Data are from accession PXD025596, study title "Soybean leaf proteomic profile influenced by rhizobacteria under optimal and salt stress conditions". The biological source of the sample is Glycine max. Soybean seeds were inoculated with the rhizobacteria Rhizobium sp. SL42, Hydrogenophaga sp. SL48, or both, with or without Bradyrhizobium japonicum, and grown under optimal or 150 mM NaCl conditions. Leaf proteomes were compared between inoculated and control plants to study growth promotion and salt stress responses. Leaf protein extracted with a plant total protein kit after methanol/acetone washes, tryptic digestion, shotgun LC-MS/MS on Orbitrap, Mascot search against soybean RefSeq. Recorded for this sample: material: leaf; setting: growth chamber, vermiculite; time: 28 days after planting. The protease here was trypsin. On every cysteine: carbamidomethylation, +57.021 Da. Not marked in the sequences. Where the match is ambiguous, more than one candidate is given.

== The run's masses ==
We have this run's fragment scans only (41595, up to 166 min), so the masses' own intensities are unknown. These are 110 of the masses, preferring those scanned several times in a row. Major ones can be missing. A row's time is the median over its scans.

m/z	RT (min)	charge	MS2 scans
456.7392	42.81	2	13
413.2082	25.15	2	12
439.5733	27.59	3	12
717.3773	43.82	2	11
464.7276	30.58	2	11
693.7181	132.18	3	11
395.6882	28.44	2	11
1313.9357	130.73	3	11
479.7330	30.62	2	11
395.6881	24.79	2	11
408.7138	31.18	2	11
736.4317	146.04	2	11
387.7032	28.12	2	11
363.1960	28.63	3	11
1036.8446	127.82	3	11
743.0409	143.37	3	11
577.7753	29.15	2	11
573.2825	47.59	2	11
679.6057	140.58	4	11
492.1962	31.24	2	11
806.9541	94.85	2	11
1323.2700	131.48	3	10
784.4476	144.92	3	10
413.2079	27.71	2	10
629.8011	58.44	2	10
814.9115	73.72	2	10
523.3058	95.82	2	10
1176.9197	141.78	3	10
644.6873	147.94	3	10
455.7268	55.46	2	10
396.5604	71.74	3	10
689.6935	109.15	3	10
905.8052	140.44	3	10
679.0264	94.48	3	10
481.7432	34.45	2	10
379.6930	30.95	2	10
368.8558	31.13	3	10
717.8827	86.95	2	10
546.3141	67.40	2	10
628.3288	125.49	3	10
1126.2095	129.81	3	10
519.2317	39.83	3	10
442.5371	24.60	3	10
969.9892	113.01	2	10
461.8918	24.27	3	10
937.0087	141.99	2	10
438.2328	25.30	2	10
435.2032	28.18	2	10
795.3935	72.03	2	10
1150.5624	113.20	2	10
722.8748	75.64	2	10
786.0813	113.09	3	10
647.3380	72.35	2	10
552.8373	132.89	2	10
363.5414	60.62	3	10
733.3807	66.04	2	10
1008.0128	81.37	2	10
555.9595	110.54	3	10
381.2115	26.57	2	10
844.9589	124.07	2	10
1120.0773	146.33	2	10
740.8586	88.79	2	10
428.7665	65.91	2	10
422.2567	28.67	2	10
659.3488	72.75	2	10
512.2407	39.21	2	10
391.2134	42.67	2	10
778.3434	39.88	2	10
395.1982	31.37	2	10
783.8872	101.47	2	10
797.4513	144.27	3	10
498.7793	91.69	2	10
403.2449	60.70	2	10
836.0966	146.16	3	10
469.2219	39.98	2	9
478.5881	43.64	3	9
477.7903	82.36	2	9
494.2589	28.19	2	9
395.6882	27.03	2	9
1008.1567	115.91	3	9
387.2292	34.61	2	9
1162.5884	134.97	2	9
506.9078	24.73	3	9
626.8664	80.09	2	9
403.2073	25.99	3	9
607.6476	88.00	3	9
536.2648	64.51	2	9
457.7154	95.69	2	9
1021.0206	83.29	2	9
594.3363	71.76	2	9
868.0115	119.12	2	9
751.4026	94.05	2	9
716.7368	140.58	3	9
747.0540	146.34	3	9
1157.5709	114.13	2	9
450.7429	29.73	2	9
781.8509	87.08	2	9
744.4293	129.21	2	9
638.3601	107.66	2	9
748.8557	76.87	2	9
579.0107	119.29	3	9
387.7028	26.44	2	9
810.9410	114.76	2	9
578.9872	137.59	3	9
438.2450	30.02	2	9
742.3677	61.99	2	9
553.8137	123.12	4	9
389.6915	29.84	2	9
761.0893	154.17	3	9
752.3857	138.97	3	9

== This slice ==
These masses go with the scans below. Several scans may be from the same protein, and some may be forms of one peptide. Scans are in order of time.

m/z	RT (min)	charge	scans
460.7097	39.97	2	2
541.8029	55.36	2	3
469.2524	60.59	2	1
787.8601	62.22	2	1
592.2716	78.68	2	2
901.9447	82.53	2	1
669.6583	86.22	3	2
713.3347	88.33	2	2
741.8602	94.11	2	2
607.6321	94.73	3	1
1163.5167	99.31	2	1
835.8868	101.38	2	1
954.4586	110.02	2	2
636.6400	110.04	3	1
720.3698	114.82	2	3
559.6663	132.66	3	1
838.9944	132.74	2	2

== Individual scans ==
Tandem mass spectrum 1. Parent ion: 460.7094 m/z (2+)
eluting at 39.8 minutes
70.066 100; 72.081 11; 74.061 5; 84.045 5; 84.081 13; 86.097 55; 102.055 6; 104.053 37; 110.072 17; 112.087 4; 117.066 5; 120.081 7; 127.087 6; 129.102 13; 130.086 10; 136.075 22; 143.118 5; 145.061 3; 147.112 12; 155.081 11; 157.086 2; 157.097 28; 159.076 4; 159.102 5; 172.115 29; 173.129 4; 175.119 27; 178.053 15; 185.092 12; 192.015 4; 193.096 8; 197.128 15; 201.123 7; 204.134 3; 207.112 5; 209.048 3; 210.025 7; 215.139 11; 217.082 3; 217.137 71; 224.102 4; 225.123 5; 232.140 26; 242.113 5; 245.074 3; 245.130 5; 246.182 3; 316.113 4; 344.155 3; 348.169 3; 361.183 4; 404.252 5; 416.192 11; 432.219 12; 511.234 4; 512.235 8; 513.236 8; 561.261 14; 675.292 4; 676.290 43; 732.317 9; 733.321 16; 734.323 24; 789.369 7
Annotated peaks: 217.137 a2; 86.097 imm(L/I); 676.290 y6; 104.053 imm(M); 175.119 y1; 561.261 y5; 432.219 y4; 789.369 y7; 102.055 imm(E); 84.045 imm(E-H2O); 245.130 b2; 316.113 DEA internal; 361.183 y3; 112.087 imm(R-NH3); 344.155 y3-NH3
Proposed sequence: MIDEAADR, near certain, 99%
From: Prolyl endopeptidase (LOC100812955, A0A0R0GGG0)

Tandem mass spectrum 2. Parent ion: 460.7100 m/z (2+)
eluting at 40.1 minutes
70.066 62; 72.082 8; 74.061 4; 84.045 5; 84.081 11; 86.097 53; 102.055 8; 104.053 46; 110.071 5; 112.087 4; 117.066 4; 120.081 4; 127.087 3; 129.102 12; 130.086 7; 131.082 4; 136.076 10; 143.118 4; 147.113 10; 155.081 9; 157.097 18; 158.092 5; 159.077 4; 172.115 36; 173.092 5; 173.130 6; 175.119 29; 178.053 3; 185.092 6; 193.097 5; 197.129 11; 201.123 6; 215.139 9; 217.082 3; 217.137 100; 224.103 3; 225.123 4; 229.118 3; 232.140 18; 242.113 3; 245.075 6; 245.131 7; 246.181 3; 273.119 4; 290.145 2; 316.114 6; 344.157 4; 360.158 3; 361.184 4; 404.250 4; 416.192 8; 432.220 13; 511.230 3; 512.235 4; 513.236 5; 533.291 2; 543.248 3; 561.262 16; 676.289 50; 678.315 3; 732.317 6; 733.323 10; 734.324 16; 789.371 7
Same precursor as scan 1 and at about the same time. Recurring here: scan 1's b2, y1, y3, y4, y5, y6 and y7.
Annotated peaks: 217.137 a2; 86.097 imm(L/I); 676.289 y6; 104.053 imm(M); 175.119 y1; 561.262 y5; 432.220 y4; 102.055 imm(E); 245.131 b2; 789.371 y7; 316.114 DEA internal; 201.123 ID-CO internal; 245.075 DE internal; 84.045 imm(E-H2O); 158.092 y1-NH3; 344.157 y3-NH3; 361.184 y3; 112.087 imm(R-NH3); 273.119 y2-NH3; 217.082 DE-CO internal; 229.118 ID internal; 543.248 y5-H2O; 360.158 b3; 290.145 y2
Proposed sequence: MIDEAADR, near certain, 99%
From: Prolyl endopeptidase (LOC100812955, A0A0R0GGG0)

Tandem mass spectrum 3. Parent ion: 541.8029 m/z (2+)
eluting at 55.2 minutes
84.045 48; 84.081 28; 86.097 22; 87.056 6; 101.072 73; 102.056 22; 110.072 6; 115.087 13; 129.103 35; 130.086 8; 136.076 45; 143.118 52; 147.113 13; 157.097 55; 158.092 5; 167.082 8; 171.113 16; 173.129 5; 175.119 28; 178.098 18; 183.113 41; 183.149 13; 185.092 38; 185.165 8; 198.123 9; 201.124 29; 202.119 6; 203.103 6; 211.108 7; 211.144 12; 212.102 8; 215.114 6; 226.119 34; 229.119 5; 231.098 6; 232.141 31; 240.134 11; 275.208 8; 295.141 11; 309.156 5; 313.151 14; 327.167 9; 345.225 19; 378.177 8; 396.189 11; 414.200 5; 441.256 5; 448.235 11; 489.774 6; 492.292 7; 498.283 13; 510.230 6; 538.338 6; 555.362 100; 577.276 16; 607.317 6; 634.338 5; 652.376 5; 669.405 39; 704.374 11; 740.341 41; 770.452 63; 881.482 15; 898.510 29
Annotated peaks: 555.362 y5; 101.072 imm(Q); 770.452 y7; 157.097 a2; 143.118 IG-CO internal; 84.045 imm(Q-NH3); 669.405 y6; 185.092 b2; 226.119 PQ internal; 232.141 y2; 898.510 y8; 175.119 y1; 86.097 imm(L/I); 345.225 y3; 171.113 IG internal; 881.482 y8-NH3; 313.151 b3; 183.149 PI-CO internal; 498.283 y9 2+; 211.144 PI internal; 295.141 b3-H2O; 396.189 b4-H2O; 198.123 PQ-CO internal; 327.167 PQT internal; 167.082 b2-H2O; 212.102 NP internal; 538.338 y5-NH3; 489.774 y9-NH3 2+; 87.056 imm(N); 215.114 y2-NH3; 510.230 b5-H2O; 309.156 PQT-H2O internal; 414.200 b4; 652.376 y6-NH3; 158.092 y1-NH3
Proposed sequence: SPQTNPIIGR, near certain, 99%
From: Prolyl endopeptidase (LOC100812955, A0A0R0GGG0)

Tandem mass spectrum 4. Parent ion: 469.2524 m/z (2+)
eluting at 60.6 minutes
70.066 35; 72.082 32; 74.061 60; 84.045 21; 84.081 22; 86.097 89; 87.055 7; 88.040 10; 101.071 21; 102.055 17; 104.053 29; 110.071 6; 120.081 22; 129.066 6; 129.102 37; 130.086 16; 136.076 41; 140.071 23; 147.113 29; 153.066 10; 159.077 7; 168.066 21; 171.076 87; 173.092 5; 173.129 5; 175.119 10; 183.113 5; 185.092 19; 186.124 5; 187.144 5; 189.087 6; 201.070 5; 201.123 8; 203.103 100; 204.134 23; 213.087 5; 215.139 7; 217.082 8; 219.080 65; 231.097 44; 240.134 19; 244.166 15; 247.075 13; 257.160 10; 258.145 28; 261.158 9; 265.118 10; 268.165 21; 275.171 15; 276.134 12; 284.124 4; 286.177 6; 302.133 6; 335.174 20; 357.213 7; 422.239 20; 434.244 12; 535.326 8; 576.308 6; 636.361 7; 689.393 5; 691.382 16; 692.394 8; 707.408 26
Annotated peaks: 203.103 a2; 86.097 imm(L/I); 74.061 a1; 231.097 b2; 129.102 y1-H2O; 147.113 y1; 258.145 y2-NH3; 707.408 y6; 84.081 imm(K-NH3); 120.081 imm(F); 84.045 imm(E-H2O); 268.165 y4 2+; 101.071 imm(Q); 422.239 y3; 102.055 imm(E); 130.086 y1-NH3; 275.171 y2; 257.160 y2-H2O; 535.326 y4; 302.133 b3; 286.177 ATL internal; 689.393 y6-H2O; 213.087 b2-H2O; 284.124 b3-H2O
Proposed sequence: TEATLFQK, near certain, 99%
From: Violaxanthin de-epoxidase 1 (LOC100816085, G0Z354)

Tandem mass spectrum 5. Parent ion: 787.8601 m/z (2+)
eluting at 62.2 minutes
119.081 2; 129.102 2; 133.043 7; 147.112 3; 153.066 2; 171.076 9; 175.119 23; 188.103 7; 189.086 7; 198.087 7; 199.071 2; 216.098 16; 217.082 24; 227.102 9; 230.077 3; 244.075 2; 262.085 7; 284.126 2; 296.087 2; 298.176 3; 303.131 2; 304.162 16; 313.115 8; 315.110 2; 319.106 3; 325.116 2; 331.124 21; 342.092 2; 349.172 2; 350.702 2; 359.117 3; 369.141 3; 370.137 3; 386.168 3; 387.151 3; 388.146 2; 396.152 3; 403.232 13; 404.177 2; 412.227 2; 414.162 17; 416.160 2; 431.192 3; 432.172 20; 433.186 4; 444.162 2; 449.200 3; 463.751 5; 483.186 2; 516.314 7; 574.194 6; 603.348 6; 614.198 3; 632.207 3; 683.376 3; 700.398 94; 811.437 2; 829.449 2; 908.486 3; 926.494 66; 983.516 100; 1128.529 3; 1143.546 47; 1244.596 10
Annotated peaks: 983.516 y9; 700.398 y6; 926.494 y8; 1143.546 y10; 217.082 b2; 175.119 y1; 331.124 b3; 432.172 b4; 414.162 b4-H2O; 216.098 NT internal; 304.162 y2; 403.232 y3; 1244.596 y11; 227.102 PE internal; 313.115 b3-H2O; 262.085 TC internal; 188.103 NT-CO internal; 516.314 y4; 133.043 imm(C(cam)); 189.086 a2; 198.087 NT-H2O internal; 603.348 y5; 574.194 b5-H2O; 463.751 y8 2+; 683.376 y6-NH3; 230.077 DN internal; 298.176 PSL internal; 319.106 TCG internal; 908.486 y8-H2O; 284.126 GPE internal; 244.075 TC-H2O internal; 315.110 CGP internal; 811.437 y7-H2O; 303.131 a3; 829.449 y7; 416.160 TCGP internal; 199.071 b2-H2O; 404.177 a4
Proposed sequence: TDNTCGPEPSLVER, near certain, 99%
From: Violaxanthin de-epoxidase 1 (LOC100816085, G0Z354)

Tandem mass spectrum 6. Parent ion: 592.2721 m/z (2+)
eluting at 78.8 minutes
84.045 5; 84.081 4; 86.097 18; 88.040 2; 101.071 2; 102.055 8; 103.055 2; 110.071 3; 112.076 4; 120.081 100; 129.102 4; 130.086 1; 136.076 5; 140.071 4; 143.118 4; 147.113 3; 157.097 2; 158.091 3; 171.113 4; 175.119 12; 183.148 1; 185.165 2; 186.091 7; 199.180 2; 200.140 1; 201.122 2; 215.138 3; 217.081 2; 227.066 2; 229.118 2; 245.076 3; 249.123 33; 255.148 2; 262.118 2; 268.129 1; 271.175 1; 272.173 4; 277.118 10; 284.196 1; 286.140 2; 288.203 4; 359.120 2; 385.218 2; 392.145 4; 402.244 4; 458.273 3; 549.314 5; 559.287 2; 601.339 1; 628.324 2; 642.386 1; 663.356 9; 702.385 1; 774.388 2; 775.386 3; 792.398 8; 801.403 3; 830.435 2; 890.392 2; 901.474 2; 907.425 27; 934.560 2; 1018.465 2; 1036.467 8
Annotated peaks: 120.081 imm(F); 249.123 a2; 907.425 y7; 86.097 imm(L/I); 175.119 y1; 277.118 b2; 663.356 y5; 792.398 y6; 1036.467 y8; 102.055 imm(E); 84.045 imm(E-H2O); 549.314 y4; 288.203 y2; 402.244 y3; 392.145 b3; 245.076 ED internal; 158.091 y1-NH3; 1018.465 y8-H2O; 385.218 y3-NH3; 890.392 y7-NH3; 227.066 ED-H2O internal; 217.081 ED-CO internal; 262.118 NF internal; 359.120 DEN internal; 774.388 y6-H2O; 88.040 imm(D); 271.175 y2-NH3
Proposed sequence: FEDENFNLR, near certain, 99%
From: Peptidyl-prolyl cis-trans isomerase (CYP11, A0A0R0ETG1)

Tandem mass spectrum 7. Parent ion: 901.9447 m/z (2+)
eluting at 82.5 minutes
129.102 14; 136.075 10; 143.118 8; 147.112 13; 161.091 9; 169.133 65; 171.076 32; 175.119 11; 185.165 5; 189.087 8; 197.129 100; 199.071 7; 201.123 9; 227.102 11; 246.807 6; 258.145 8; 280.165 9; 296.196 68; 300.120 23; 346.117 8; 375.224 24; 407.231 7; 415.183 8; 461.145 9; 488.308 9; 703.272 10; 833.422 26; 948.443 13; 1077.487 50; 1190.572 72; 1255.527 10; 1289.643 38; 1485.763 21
Annotated peaks: 197.129 PV internal; 1190.572 y10; 296.196 PVV internal; 169.133 PV-CO internal; 1077.487 y9; 1289.643 y11; 171.076 b2-H2O; 833.422 y7; 375.224 y3; 300.120 b3-H2O; 1485.763 y13; 129.102 y1-H2O; 147.112 y1; 948.443 y8; 227.102 EP internal; 488.308 y4; 461.145 DCGQ internal; 161.091 a2; 189.087 b2; 346.117 CGQ internal; 258.145 y2-H2O; 415.183 b4
Proposed sequence: TSEPVVIEDCGQIVEK, near certain, 99%
From: Peptidyl-prolyl cis-trans isomerase (CYP11, A0A0R0ETG1)

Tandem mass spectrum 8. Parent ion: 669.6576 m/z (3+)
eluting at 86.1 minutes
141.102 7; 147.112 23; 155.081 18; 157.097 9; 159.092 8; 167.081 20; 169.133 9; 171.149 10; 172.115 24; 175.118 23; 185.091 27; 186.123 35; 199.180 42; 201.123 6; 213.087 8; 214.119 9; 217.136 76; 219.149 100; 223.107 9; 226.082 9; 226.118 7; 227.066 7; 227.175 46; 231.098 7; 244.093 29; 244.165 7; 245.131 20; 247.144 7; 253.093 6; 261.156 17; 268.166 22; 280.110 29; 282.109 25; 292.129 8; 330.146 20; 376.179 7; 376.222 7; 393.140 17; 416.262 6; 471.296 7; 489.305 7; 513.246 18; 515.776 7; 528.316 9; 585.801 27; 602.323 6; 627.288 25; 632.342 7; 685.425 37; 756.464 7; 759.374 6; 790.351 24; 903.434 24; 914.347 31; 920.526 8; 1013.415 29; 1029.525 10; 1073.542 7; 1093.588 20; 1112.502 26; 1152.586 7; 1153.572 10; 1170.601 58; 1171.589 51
Annotated peaks: 219.149 a2; 1170.601 y10; 585.801 y10 2+; 627.288 y5; 790.351 y6; 903.434 y7; 147.112 y1; 268.166 PGI internal; 513.246 y4; 261.156 y2; 1153.572 y10-NH3; 376.179 y3; 1073.542 y9; 247.144 b2; 1152.586 y10-H2O; 759.374 y13 2+
Proposed sequence: FVQDPSYPGILYNHDNK, near certain, 99%
From: a variant or close relative of Violaxanthin de-epoxidase 1 (LOC100816085, G0Z354)

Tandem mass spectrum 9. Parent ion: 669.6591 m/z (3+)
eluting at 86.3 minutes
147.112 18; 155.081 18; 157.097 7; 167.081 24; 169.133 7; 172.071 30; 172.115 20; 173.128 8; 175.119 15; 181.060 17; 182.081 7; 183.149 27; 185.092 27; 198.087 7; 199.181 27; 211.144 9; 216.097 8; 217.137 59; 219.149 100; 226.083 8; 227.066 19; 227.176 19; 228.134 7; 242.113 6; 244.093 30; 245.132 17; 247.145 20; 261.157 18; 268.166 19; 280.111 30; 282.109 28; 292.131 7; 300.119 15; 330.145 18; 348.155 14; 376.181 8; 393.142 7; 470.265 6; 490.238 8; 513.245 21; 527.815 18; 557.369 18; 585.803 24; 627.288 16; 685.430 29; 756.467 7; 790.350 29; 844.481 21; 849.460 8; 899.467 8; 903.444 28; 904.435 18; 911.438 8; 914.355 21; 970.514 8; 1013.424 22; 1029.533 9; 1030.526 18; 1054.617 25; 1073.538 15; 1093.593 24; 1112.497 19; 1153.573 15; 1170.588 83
Same precursor as scan 8 and at about the same time. Recurring here: scan 8's y3, y4, y5, y6, y7, y9, y10 and y10 2+.
Annotated peaks: 219.149 a2; 1170.588 y10; 790.350 y6; 903.444 y7; 282.109 DPS-H2O internal; 585.803 y10 2+; 513.245 y4; 247.145 b2; 268.166 PGI internal; 330.145 PSY-H2O internal; 147.112 y1; 261.157 y2; 627.288 y5; 300.119 DPS internal; 1153.573 y10-NH3; 1073.538 y9; 348.155 PSY internal; 490.238 b4; 376.181 y3
Proposed sequence: FVQDPSYPGILYNHDNK, near certain, 99%
From: a variant or close relative of Violaxanthin de-epoxidase 1 (LOC100816085, G0Z354)

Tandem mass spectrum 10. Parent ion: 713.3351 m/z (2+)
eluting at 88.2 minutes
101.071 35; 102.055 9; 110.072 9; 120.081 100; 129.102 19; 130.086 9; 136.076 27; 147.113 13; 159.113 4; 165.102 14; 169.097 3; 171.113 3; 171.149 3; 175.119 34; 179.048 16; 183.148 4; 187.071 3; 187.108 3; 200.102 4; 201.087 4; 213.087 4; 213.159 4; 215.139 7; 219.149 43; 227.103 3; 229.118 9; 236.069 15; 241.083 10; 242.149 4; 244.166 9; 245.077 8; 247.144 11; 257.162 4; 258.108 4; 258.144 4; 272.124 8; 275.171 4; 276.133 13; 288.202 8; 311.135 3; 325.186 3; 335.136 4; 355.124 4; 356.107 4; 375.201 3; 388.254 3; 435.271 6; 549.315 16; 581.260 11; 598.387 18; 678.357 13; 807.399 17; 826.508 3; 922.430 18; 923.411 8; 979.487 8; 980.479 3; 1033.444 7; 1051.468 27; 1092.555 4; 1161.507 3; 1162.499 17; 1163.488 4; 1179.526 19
Annotated peaks: 120.081 imm(F); 219.149 a2; 101.071 imm(Q); 175.119 y1; 1051.468 y8; 1179.526 y9; 922.430 y7; 1162.499 y9-NH3; 807.399 y6; 549.315 y4; 276.133 FQ internal; 678.357 y5; 247.144 b2; 581.260 y9-H2O 2+; 102.055 imm(E); 245.077 ED internal; 288.202 y2; 435.271 y3; 258.108 QE internal; 1161.507 y9-H2O; 375.201 b3
Proposed sequence: VFQEDEENFLR, near certain, 99%
From: Violaxanthin de-epoxidase 1 (LOC100816085, G0Z354)

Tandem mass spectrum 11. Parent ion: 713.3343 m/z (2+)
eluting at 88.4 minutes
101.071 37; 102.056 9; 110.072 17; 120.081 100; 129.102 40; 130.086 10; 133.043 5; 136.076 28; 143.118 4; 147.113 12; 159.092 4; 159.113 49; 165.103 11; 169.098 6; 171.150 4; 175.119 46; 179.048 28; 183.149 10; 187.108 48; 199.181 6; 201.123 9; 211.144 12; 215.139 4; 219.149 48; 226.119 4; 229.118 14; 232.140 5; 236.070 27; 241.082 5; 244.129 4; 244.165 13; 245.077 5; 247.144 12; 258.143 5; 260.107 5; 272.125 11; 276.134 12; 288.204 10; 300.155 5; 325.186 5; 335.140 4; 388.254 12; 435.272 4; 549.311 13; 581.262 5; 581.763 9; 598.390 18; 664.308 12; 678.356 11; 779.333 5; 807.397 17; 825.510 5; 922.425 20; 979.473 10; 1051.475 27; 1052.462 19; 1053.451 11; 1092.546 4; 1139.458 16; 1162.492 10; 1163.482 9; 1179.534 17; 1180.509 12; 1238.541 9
Same precursor as scan 10 and at about the same time. Recurring here: that scan's y2, y3, y4, y5, y6, y7, y8 and y9.
Annotated peaks: 120.081 imm(F); 219.149 a2; 175.119 y1; 101.071 imm(Q); 1051.475 y8; 922.425 y7; 807.397 y6; 1179.534 y9; 549.311 y4; 247.144 b2; 678.356 y5; 1162.492 y9-NH3; 288.204 y2; 581.763 y9-NH3 2+; 102.056 imm(E); 581.262 y9-H2O 2+; 435.272 y3
Proposed sequence: VFQEDEENFLR, near certain, 99%
From: Violaxanthin de-epoxidase 1 (LOC100816085, G0Z354)

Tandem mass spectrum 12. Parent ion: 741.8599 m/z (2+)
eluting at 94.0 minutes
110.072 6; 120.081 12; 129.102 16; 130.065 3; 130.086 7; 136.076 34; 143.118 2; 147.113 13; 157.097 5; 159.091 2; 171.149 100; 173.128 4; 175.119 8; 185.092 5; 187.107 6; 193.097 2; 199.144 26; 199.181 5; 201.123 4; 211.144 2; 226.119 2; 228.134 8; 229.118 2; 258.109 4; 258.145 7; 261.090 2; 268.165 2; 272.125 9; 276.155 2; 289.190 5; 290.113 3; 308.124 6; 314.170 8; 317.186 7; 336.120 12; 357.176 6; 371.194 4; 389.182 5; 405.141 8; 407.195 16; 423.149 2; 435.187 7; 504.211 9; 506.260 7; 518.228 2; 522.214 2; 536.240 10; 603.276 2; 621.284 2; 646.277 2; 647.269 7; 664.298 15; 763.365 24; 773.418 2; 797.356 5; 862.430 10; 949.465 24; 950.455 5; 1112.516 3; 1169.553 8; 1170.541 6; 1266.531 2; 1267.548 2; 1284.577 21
Annotated peaks: 171.149 a2; 136.076 imm(Y); 199.144 b2; 763.365 y6; 949.465 y8; 1284.577 y11; 407.195 y3; 129.102 y1-H2O; 664.298 y5; 147.113 y1; 336.120 DGY internal; 536.240 y4; 862.430 y7; 272.125 VDG internal; 228.134 VQ internal; 1169.553 y10; 314.170 b3; 130.086 y1-NH3; 647.269 y5-NH3; 435.187 VDGY internal; 258.145 y2-H2O; 308.124 GYS internal; 187.107 SV internal; 357.176 VQE internal; 389.182 y3-H2O; 258.109 QE internal; 371.194 b4; 290.113 GYS-H2O internal; 1112.516 y9; 276.155 y2; 261.090 EM internal; 423.149 DGYS internal; 1267.548 y11-NH3; 646.277 y5-H2O; 603.276 b6-H2O; 621.284 b6; 518.228 y4-H2O
Proposed sequence: VVDGYSVVQEMEK, near certain, 99%
From: Peptidyl-prolyl cis-trans isomerase (CYP11, A0A0R0ETG1)

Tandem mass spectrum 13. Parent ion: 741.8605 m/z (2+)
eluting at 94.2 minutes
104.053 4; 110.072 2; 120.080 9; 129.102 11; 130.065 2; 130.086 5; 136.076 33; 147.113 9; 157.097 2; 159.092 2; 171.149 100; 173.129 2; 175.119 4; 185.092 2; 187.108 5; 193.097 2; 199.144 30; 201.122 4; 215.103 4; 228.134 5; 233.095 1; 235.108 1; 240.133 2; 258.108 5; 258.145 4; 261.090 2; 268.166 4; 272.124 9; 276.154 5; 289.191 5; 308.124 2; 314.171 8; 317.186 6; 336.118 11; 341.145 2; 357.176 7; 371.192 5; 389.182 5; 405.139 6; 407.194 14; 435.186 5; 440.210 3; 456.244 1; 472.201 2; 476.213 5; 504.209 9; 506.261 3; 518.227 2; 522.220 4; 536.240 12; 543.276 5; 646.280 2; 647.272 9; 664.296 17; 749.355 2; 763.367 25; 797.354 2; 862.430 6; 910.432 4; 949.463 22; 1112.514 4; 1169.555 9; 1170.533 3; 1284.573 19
The same precursor as scan 12 and at about the same time. Shared peaks include that scan's y4, y5, y6, y7, y8, y9, y10 and y11.
Annotated peaks: 171.149 a2; 136.076 imm(Y); 199.144 b2; 763.367 y6; 949.463 y8; 1284.573 y11; 664.296 y5; 407.194 y3; 536.240 y4; 336.118 DGY internal; 129.102 y1-H2O; 272.124 VDG internal; 1169.555 y10; 147.113 y1; 647.272 y5-NH3; 314.171 b3; 357.176 VQE internal; 862.430 y7; 258.108 QE internal; 228.134 VQ internal; 187.108 SV internal; 389.182 y3-H2O; 371.192 b4; 435.186 VDGY internal; 130.086 y1-NH3; 276.154 y2; 215.103 VD internal; 258.145 y2-H2O; 104.053 imm(M); 1112.514 y9; 646.280 y5-H2O; 518.227 y4-H2O; 308.124 GYS internal; 261.090 EM internal; 233.095 EM-CO internal; 456.244 VVQE internal
Proposed sequence: VVDGYSVVQEMEK, near certain, 99%
From: Peptidyl-prolyl cis-trans isomerase (CYP11, A0A0R0ETG1)

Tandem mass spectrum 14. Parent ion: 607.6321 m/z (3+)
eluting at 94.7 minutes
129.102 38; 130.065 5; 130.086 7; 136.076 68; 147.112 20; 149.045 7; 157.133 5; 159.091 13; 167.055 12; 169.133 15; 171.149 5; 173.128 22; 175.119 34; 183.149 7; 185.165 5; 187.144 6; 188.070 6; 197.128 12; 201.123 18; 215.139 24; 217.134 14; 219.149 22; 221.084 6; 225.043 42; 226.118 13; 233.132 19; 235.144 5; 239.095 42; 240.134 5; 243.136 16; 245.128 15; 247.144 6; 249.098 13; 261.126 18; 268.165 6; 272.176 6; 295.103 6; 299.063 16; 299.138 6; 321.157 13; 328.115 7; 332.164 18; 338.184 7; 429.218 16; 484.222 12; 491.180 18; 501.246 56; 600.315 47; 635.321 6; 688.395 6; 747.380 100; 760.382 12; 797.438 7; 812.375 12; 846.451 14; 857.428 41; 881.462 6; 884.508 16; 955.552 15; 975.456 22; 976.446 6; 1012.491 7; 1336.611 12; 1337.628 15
Annotated peaks: 747.380 y5; 136.076 imm(Y); 501.246 y3; 600.315 y4; 175.119 y1; 215.139 a2; 975.456 b8; 491.180 PDDY internal; 243.136 b2; 846.451 y6; 321.157 y2-NH3; 484.222 y3-NH3; 812.375 b7; 1336.611 y10; 328.115 PDD internal; 338.184 y2
Proposed sequence: IENKPDDYVFVYYR, near certain, 99%
From: Violaxanthin de-epoxidase 1 (LOC100816085, G0Z354)
Likely interfering peptide: M(ox)IAPVIDELAK/2 at m/z 608.34, with 147.112 y1; 261.126 b2; 332.164 b3; 429.218 b4; 884.508 y8; 955.552 y9

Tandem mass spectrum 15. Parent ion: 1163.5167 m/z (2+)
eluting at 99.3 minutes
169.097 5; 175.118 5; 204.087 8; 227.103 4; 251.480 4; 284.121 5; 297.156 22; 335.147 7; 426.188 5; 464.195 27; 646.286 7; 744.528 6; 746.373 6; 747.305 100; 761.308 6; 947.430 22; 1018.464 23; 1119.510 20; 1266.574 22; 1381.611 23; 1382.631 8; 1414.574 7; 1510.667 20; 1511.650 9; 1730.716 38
Annotated peaks: 747.305 y6; 1730.716 y15; 464.195 y3; 1018.464 y9; 1381.611 y12; 297.156 PAQ internal; 1266.574 y11; 947.430 y8; 1119.510 y10; 1510.667 y13; 335.147 y2; 646.286 PAQGYE internal; 169.097 PA internal; 284.121 GEP internal; 175.118 y1; 227.103 EP internal
Proposed sequence: LGEPAQGYEDFTASLPADECR, near certain, 99%
From: ADF-H domain-containing protein (LOC100813011, K7LBC4)

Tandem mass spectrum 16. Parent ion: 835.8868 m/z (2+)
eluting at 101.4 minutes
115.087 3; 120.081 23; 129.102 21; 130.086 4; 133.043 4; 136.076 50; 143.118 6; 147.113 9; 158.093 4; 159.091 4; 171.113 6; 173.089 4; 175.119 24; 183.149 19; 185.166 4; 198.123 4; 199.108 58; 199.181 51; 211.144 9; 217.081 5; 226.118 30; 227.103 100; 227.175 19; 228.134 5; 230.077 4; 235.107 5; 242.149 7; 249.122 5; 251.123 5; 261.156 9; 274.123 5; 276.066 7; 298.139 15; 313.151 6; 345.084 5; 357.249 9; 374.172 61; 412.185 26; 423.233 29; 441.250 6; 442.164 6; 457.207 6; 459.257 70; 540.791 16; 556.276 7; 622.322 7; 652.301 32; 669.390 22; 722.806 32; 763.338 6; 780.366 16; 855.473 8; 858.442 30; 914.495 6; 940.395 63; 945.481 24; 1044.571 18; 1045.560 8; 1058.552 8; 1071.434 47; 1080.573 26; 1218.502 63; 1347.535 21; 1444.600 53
Annotated peaks: 1218.502 y10; 940.395 y8; 374.172 PEF internal; 1444.600 y12; 199.181 a2; 1071.434 y9; 722.806 y12 2+; 652.301 y6; 423.233 y3; 175.119 y1; 120.081 imm(F); 1347.535 y11; 227.175 b2; 780.366 y7; 763.338 y7-NH3; 158.093 y1-NH3; 133.043 imm(C(cam)); 230.077 GGD internal
Proposed sequence: IIPEFMCQGGDFTR, near certain, 99%
From: Peptidyl-prolyl cis-trans isomerase (CYP11, A0A0R0ETG1)

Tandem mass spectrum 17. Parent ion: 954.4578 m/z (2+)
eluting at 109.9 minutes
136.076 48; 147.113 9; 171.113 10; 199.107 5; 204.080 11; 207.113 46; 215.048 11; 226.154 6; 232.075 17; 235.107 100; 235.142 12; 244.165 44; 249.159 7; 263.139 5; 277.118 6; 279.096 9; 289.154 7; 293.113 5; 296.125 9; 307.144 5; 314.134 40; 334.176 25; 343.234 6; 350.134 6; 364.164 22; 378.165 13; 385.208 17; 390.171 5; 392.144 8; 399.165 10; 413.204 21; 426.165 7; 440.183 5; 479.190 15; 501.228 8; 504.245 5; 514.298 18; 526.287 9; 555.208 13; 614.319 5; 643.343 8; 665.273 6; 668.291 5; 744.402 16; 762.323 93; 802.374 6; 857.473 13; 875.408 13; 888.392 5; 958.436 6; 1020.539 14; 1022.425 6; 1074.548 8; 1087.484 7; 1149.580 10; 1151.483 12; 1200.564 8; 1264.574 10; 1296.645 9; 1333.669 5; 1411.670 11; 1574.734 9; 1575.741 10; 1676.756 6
Annotated peaks: 235.107 b2; 136.076 imm(Y); 207.113 a2; 244.165 y2; 334.176 b3; 514.298 y5; 1020.539 y9; 555.208 YDFE internal; 857.473 y8; 378.165 VYD internal; 235.142 VY-CO internal; 1411.670 y12; 1575.741 y13 isotope; 1149.580 y10; 171.113 AV internal; 1574.734 y13; 1296.645 y11; 279.096 YD internal; 147.113 y1; 392.144 DFE internal; 643.343 y6; 426.165 YDF internal; 277.118 FE internal; 226.154 y2-H2O; 343.234 y3; 263.139 VY internal; 440.183 FEY internal; 293.113 EY internal
Proposed sequence: YAVYDFEYLTEGNVPK, near certain, 99%
From: ADF-H domain-containing protein (LOC100813011, K7LBC4)
Likely interfering peptide: ACPTDVLEM(ox)IPWDGCK/2 at m/z 954.42, with 232.075 b2; 307.144 y2; 364.164 y3; 479.190 y4; 665.273 y5; 762.323 y6; 875.408 y7; 1151.483 y9; 1264.574 y10; 1676.756 y14

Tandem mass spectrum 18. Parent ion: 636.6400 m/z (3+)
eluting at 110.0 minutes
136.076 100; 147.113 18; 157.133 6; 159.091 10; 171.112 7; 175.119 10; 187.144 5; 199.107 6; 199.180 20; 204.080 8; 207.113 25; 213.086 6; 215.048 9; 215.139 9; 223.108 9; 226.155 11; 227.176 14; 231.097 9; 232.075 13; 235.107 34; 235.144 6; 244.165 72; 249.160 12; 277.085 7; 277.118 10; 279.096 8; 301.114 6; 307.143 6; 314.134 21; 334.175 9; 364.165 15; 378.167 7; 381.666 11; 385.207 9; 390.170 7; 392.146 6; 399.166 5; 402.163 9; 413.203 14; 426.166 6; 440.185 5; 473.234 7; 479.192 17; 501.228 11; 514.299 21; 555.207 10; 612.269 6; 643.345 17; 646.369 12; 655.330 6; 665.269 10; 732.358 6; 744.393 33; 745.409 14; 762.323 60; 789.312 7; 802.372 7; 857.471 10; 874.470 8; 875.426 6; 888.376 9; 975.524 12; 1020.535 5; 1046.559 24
Same neutral mass as scan 17, in a different charge state and at about the same time. Shared peaks include scan 17's b2, b3, y1, y2, y5, y6, y8 and y9.
Annotated peaks: 136.076 imm(Y); 244.165 y2; 235.107 b2; 744.393 y7; 207.113 a2; 514.299 y5; 147.113 y1; 643.345 y6; 226.155 y2-H2O; 857.471 y8; 555.207 YDFE internal; 888.376 b7; 402.163 TEGN internal; 334.175 b3; 378.167 VYD internal; 612.269 b5; 426.166 YDF internal; 392.146 DFE internal; 301.114 EGN internal; 1020.535 y9; 440.185 FEY internal
Proposed sequence: YAVYDFEYLTEGNVPK, near certain, 99%
From: ADF-H domain-containing protein (LOC100813011, K7LBC4)
Likely interfering peptide: ACPTDVLEM(ox)IPWDGCK/3 at m/z 636.62, with 232.075 b2; 307.143 y2; 364.165 y3; 479.192 y4; 665.269 y5; 762.323 y6

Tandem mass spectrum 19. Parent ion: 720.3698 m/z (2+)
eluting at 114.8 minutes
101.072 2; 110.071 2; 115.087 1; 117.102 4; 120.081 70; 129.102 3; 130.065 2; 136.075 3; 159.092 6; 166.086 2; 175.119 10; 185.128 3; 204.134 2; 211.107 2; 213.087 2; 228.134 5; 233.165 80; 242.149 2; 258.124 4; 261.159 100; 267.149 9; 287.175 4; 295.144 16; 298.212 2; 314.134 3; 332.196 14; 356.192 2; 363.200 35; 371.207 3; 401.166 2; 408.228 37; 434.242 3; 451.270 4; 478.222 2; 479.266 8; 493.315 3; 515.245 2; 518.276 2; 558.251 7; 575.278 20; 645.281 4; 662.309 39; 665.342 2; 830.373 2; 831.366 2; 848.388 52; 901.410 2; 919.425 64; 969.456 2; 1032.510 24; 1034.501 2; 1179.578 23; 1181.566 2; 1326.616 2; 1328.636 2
Annotated peaks: 261.159 b2; 233.165 a2; 120.081 imm(F); 919.425 y8; 848.388 y7; 662.309 y6; 408.228 b3; 363.200 y3; 1032.510 y9; 1179.578 y10; 575.278 y5; 295.144 FF internal; 332.196 FIA internal; 175.119 y1; 267.149 FF-CO internal; 479.266 FFIA internal; 558.251 y5-NH3; 159.092 imm(W); 258.124 AW internal; 645.281 y6-NH3; 185.128 IA internal; 314.134 PDT internal; 371.207 IAW internal; 401.166 SPDT internal; 213.087 PD internal; 830.373 y7-H2O; 518.276 FIAW internal; 901.410 y8-H2O; 478.222 y4; 831.366 y7-NH3
Proposed sequence: IFFIAWSPDTSR, near certain, 99%
From: ADF-H domain-containing protein (LOC100813011, K7LBC4)

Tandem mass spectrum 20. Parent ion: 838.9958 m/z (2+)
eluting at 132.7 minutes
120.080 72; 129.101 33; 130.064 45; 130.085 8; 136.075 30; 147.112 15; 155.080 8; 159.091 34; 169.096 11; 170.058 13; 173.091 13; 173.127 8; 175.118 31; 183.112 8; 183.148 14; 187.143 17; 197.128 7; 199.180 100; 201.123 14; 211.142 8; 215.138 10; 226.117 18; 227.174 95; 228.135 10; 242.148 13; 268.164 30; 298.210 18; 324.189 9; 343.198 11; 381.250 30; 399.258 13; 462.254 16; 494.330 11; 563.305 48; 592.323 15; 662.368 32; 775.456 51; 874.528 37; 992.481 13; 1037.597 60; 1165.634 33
Annotated peaks: 199.180 a2; 227.174 b2; 1037.597 y9; 775.456 y7; 563.305 y5; 874.528 y8; 129.101 y1-H2O; 1165.634 y10; 662.368 y6; 136.075 imm(Y); 381.250 b4-H2O; 298.210 b3; 187.143 TL-CO internal; 462.254 y4; 147.112 y1; 201.123 VT internal; 173.091 AT internal; 242.148 LQ internal; 399.258 b4; 343.198 TLQ internal; 494.330 b5-H2O; 215.138 TL internal; 173.127 VT-CO internal; 130.085 y1-NH3; 183.112 VT-H2O internal; 155.080 AT-H2O internal; 197.128 TL-H2O internal
Proposed sequence: LLATLQYVLVTSLDK, near certain, 99%
From: Prolyl endopeptidase (LOC100812955, A0A0R0GGG0)

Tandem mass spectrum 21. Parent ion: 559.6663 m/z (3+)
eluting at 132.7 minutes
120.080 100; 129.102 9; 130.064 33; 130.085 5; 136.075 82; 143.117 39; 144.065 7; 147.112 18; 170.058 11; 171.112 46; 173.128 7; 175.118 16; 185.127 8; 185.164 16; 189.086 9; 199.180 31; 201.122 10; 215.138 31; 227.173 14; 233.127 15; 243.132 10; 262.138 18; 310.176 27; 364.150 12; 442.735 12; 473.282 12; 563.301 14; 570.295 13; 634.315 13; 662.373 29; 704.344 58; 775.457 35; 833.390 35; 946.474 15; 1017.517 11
The same neutral mass as scan 20, at another charge and at about the same time. The peaks in common include that scan's b2, y1, y5, y6 and y7.
Annotated peaks: 136.075 imm(Y); 775.457 y7; 199.180 a2; 662.373 y6; 147.112 y1; 262.138 y2; 227.173 b2; 563.301 y5; 129.102 y1-H2O; 130.085 y1-NH3
Proposed sequence: LLATLQYVLVTSLDK, very likely, 90%
From: Prolyl endopeptidase (LOC100812955, A0A0R0GGG0)
Likely interfering peptide: VALEACVQAR/2 at m/z 558.80, with 171.112 b2; 175.118 y1; 473.282 y4; 704.344 y6; 833.390 y7; 946.474 y8; 1017.517 y9

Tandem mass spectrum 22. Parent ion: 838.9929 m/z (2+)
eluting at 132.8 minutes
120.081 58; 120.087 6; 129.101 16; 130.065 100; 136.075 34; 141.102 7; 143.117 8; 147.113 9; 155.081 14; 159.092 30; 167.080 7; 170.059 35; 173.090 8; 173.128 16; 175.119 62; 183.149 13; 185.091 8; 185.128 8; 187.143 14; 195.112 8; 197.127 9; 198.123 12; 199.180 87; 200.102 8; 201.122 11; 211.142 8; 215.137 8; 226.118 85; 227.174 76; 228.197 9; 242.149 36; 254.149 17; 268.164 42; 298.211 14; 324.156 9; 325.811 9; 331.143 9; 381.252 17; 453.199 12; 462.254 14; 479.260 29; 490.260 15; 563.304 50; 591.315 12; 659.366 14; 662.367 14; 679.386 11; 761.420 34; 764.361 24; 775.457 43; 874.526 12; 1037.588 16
Same precursor as scan 20 and at about the same time. Recurring here: scan 20's b3, y1, y4, y5, y6, y7, y8 and y9.
Annotated peaks: 199.180 a2; 227.174 b2; 563.304 y5; 775.457 y7; 136.075 imm(Y); 381.252 b4-H2O; 129.101 y1-H2O; 1037.588 y9; 662.367 y6; 298.211 b3; 462.254 y4; 874.526 y8; 147.113 y1
Proposed sequence: LLATLQYVLVTSLDK, near certain, 99%
From: Prolyl endopeptidase (LOC100812955, A0A0R0GGG0)

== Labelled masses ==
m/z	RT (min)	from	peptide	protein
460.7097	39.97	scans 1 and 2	MIDEAADR	Prolyl endopeptidase (A0A0R0GGG0)
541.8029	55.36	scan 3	SPQTNPIIGR	Prolyl endopeptidase (A0A0R0GGG0)
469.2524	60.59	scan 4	TEATLFQK	Violaxanthin de-epoxidase 1 (G0Z354)
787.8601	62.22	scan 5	TDNTCGPEPSLVER	Violaxanthin de-epoxidase 1 (G0Z354)
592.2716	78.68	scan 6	FEDENFNLR	CYP11
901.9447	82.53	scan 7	TSEPVVIEDCGQIVEK	CYP11
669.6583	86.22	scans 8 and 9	FVQDPSYPGILYNHDNK	a variant or close relative of Violaxanthin de-epoxidase 1 (G0Z354)
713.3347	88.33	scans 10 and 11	VFQEDEENFLR	Violaxanthin de-epoxidase 1 (G0Z354)
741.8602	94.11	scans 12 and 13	VVDGYSVVQEMEK	CYP11
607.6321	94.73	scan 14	IENKPDDYVFVYYR	Violaxanthin de-epoxidase 1 (G0Z354)
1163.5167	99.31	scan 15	LGEPAQGYEDFTASLPADECR	ADF-H domain-containing protein (K7LBC4)
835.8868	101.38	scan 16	IIPEFMCQGGDFTR	CYP11
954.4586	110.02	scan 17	YAVYDFEYLTEGNVPK	ADF-H domain-containing protein (K7LBC4)
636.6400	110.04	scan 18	YAVYDFEYLTEGNVPK	ADF-H domain-containing protein (K7LBC4)
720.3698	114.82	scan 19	IFFIAWSPDTSR	ADF-H domain-containing protein (K7LBC4)
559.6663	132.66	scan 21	LLATLQYVLVTSLDK	Prolyl endopeptidase (A0A0R0GGG0)
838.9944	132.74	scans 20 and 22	LLATLQYVLVTSLDK	Prolyl endopeptidase (A0A0R0GGG0)

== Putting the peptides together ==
- Scans 1, 2, 3, 20, 21 and 22: 3 peptides of Prolyl endopeptidase (LOC100812955, A0A0R0GGG0). These scans cover residues 701-725 and 741-748 of its 762 residues.
- Scans 4, 5, 8, 9, 10, 11 and 14: 5 peptides of Violaxanthin de-epoxidase 1 (LOC100816085, G0Z354) or of its close relatives.
- Scans 6, 7, 12, 13 and 16: 4 peptides of Peptidyl-prolyl cis-trans isomerase (CYP11, A0A0R0ETG1). These scans cover residues 64-77, 91-99, 140-152 and 160-175 of its 175 residues.
- Scans 15, 17, 18 and 19: 3 peptides of ADF-H domain-containing protein (LOC100813011, K7LBC4). These scans cover residues 46-82 and 85-96 of its 139 residues.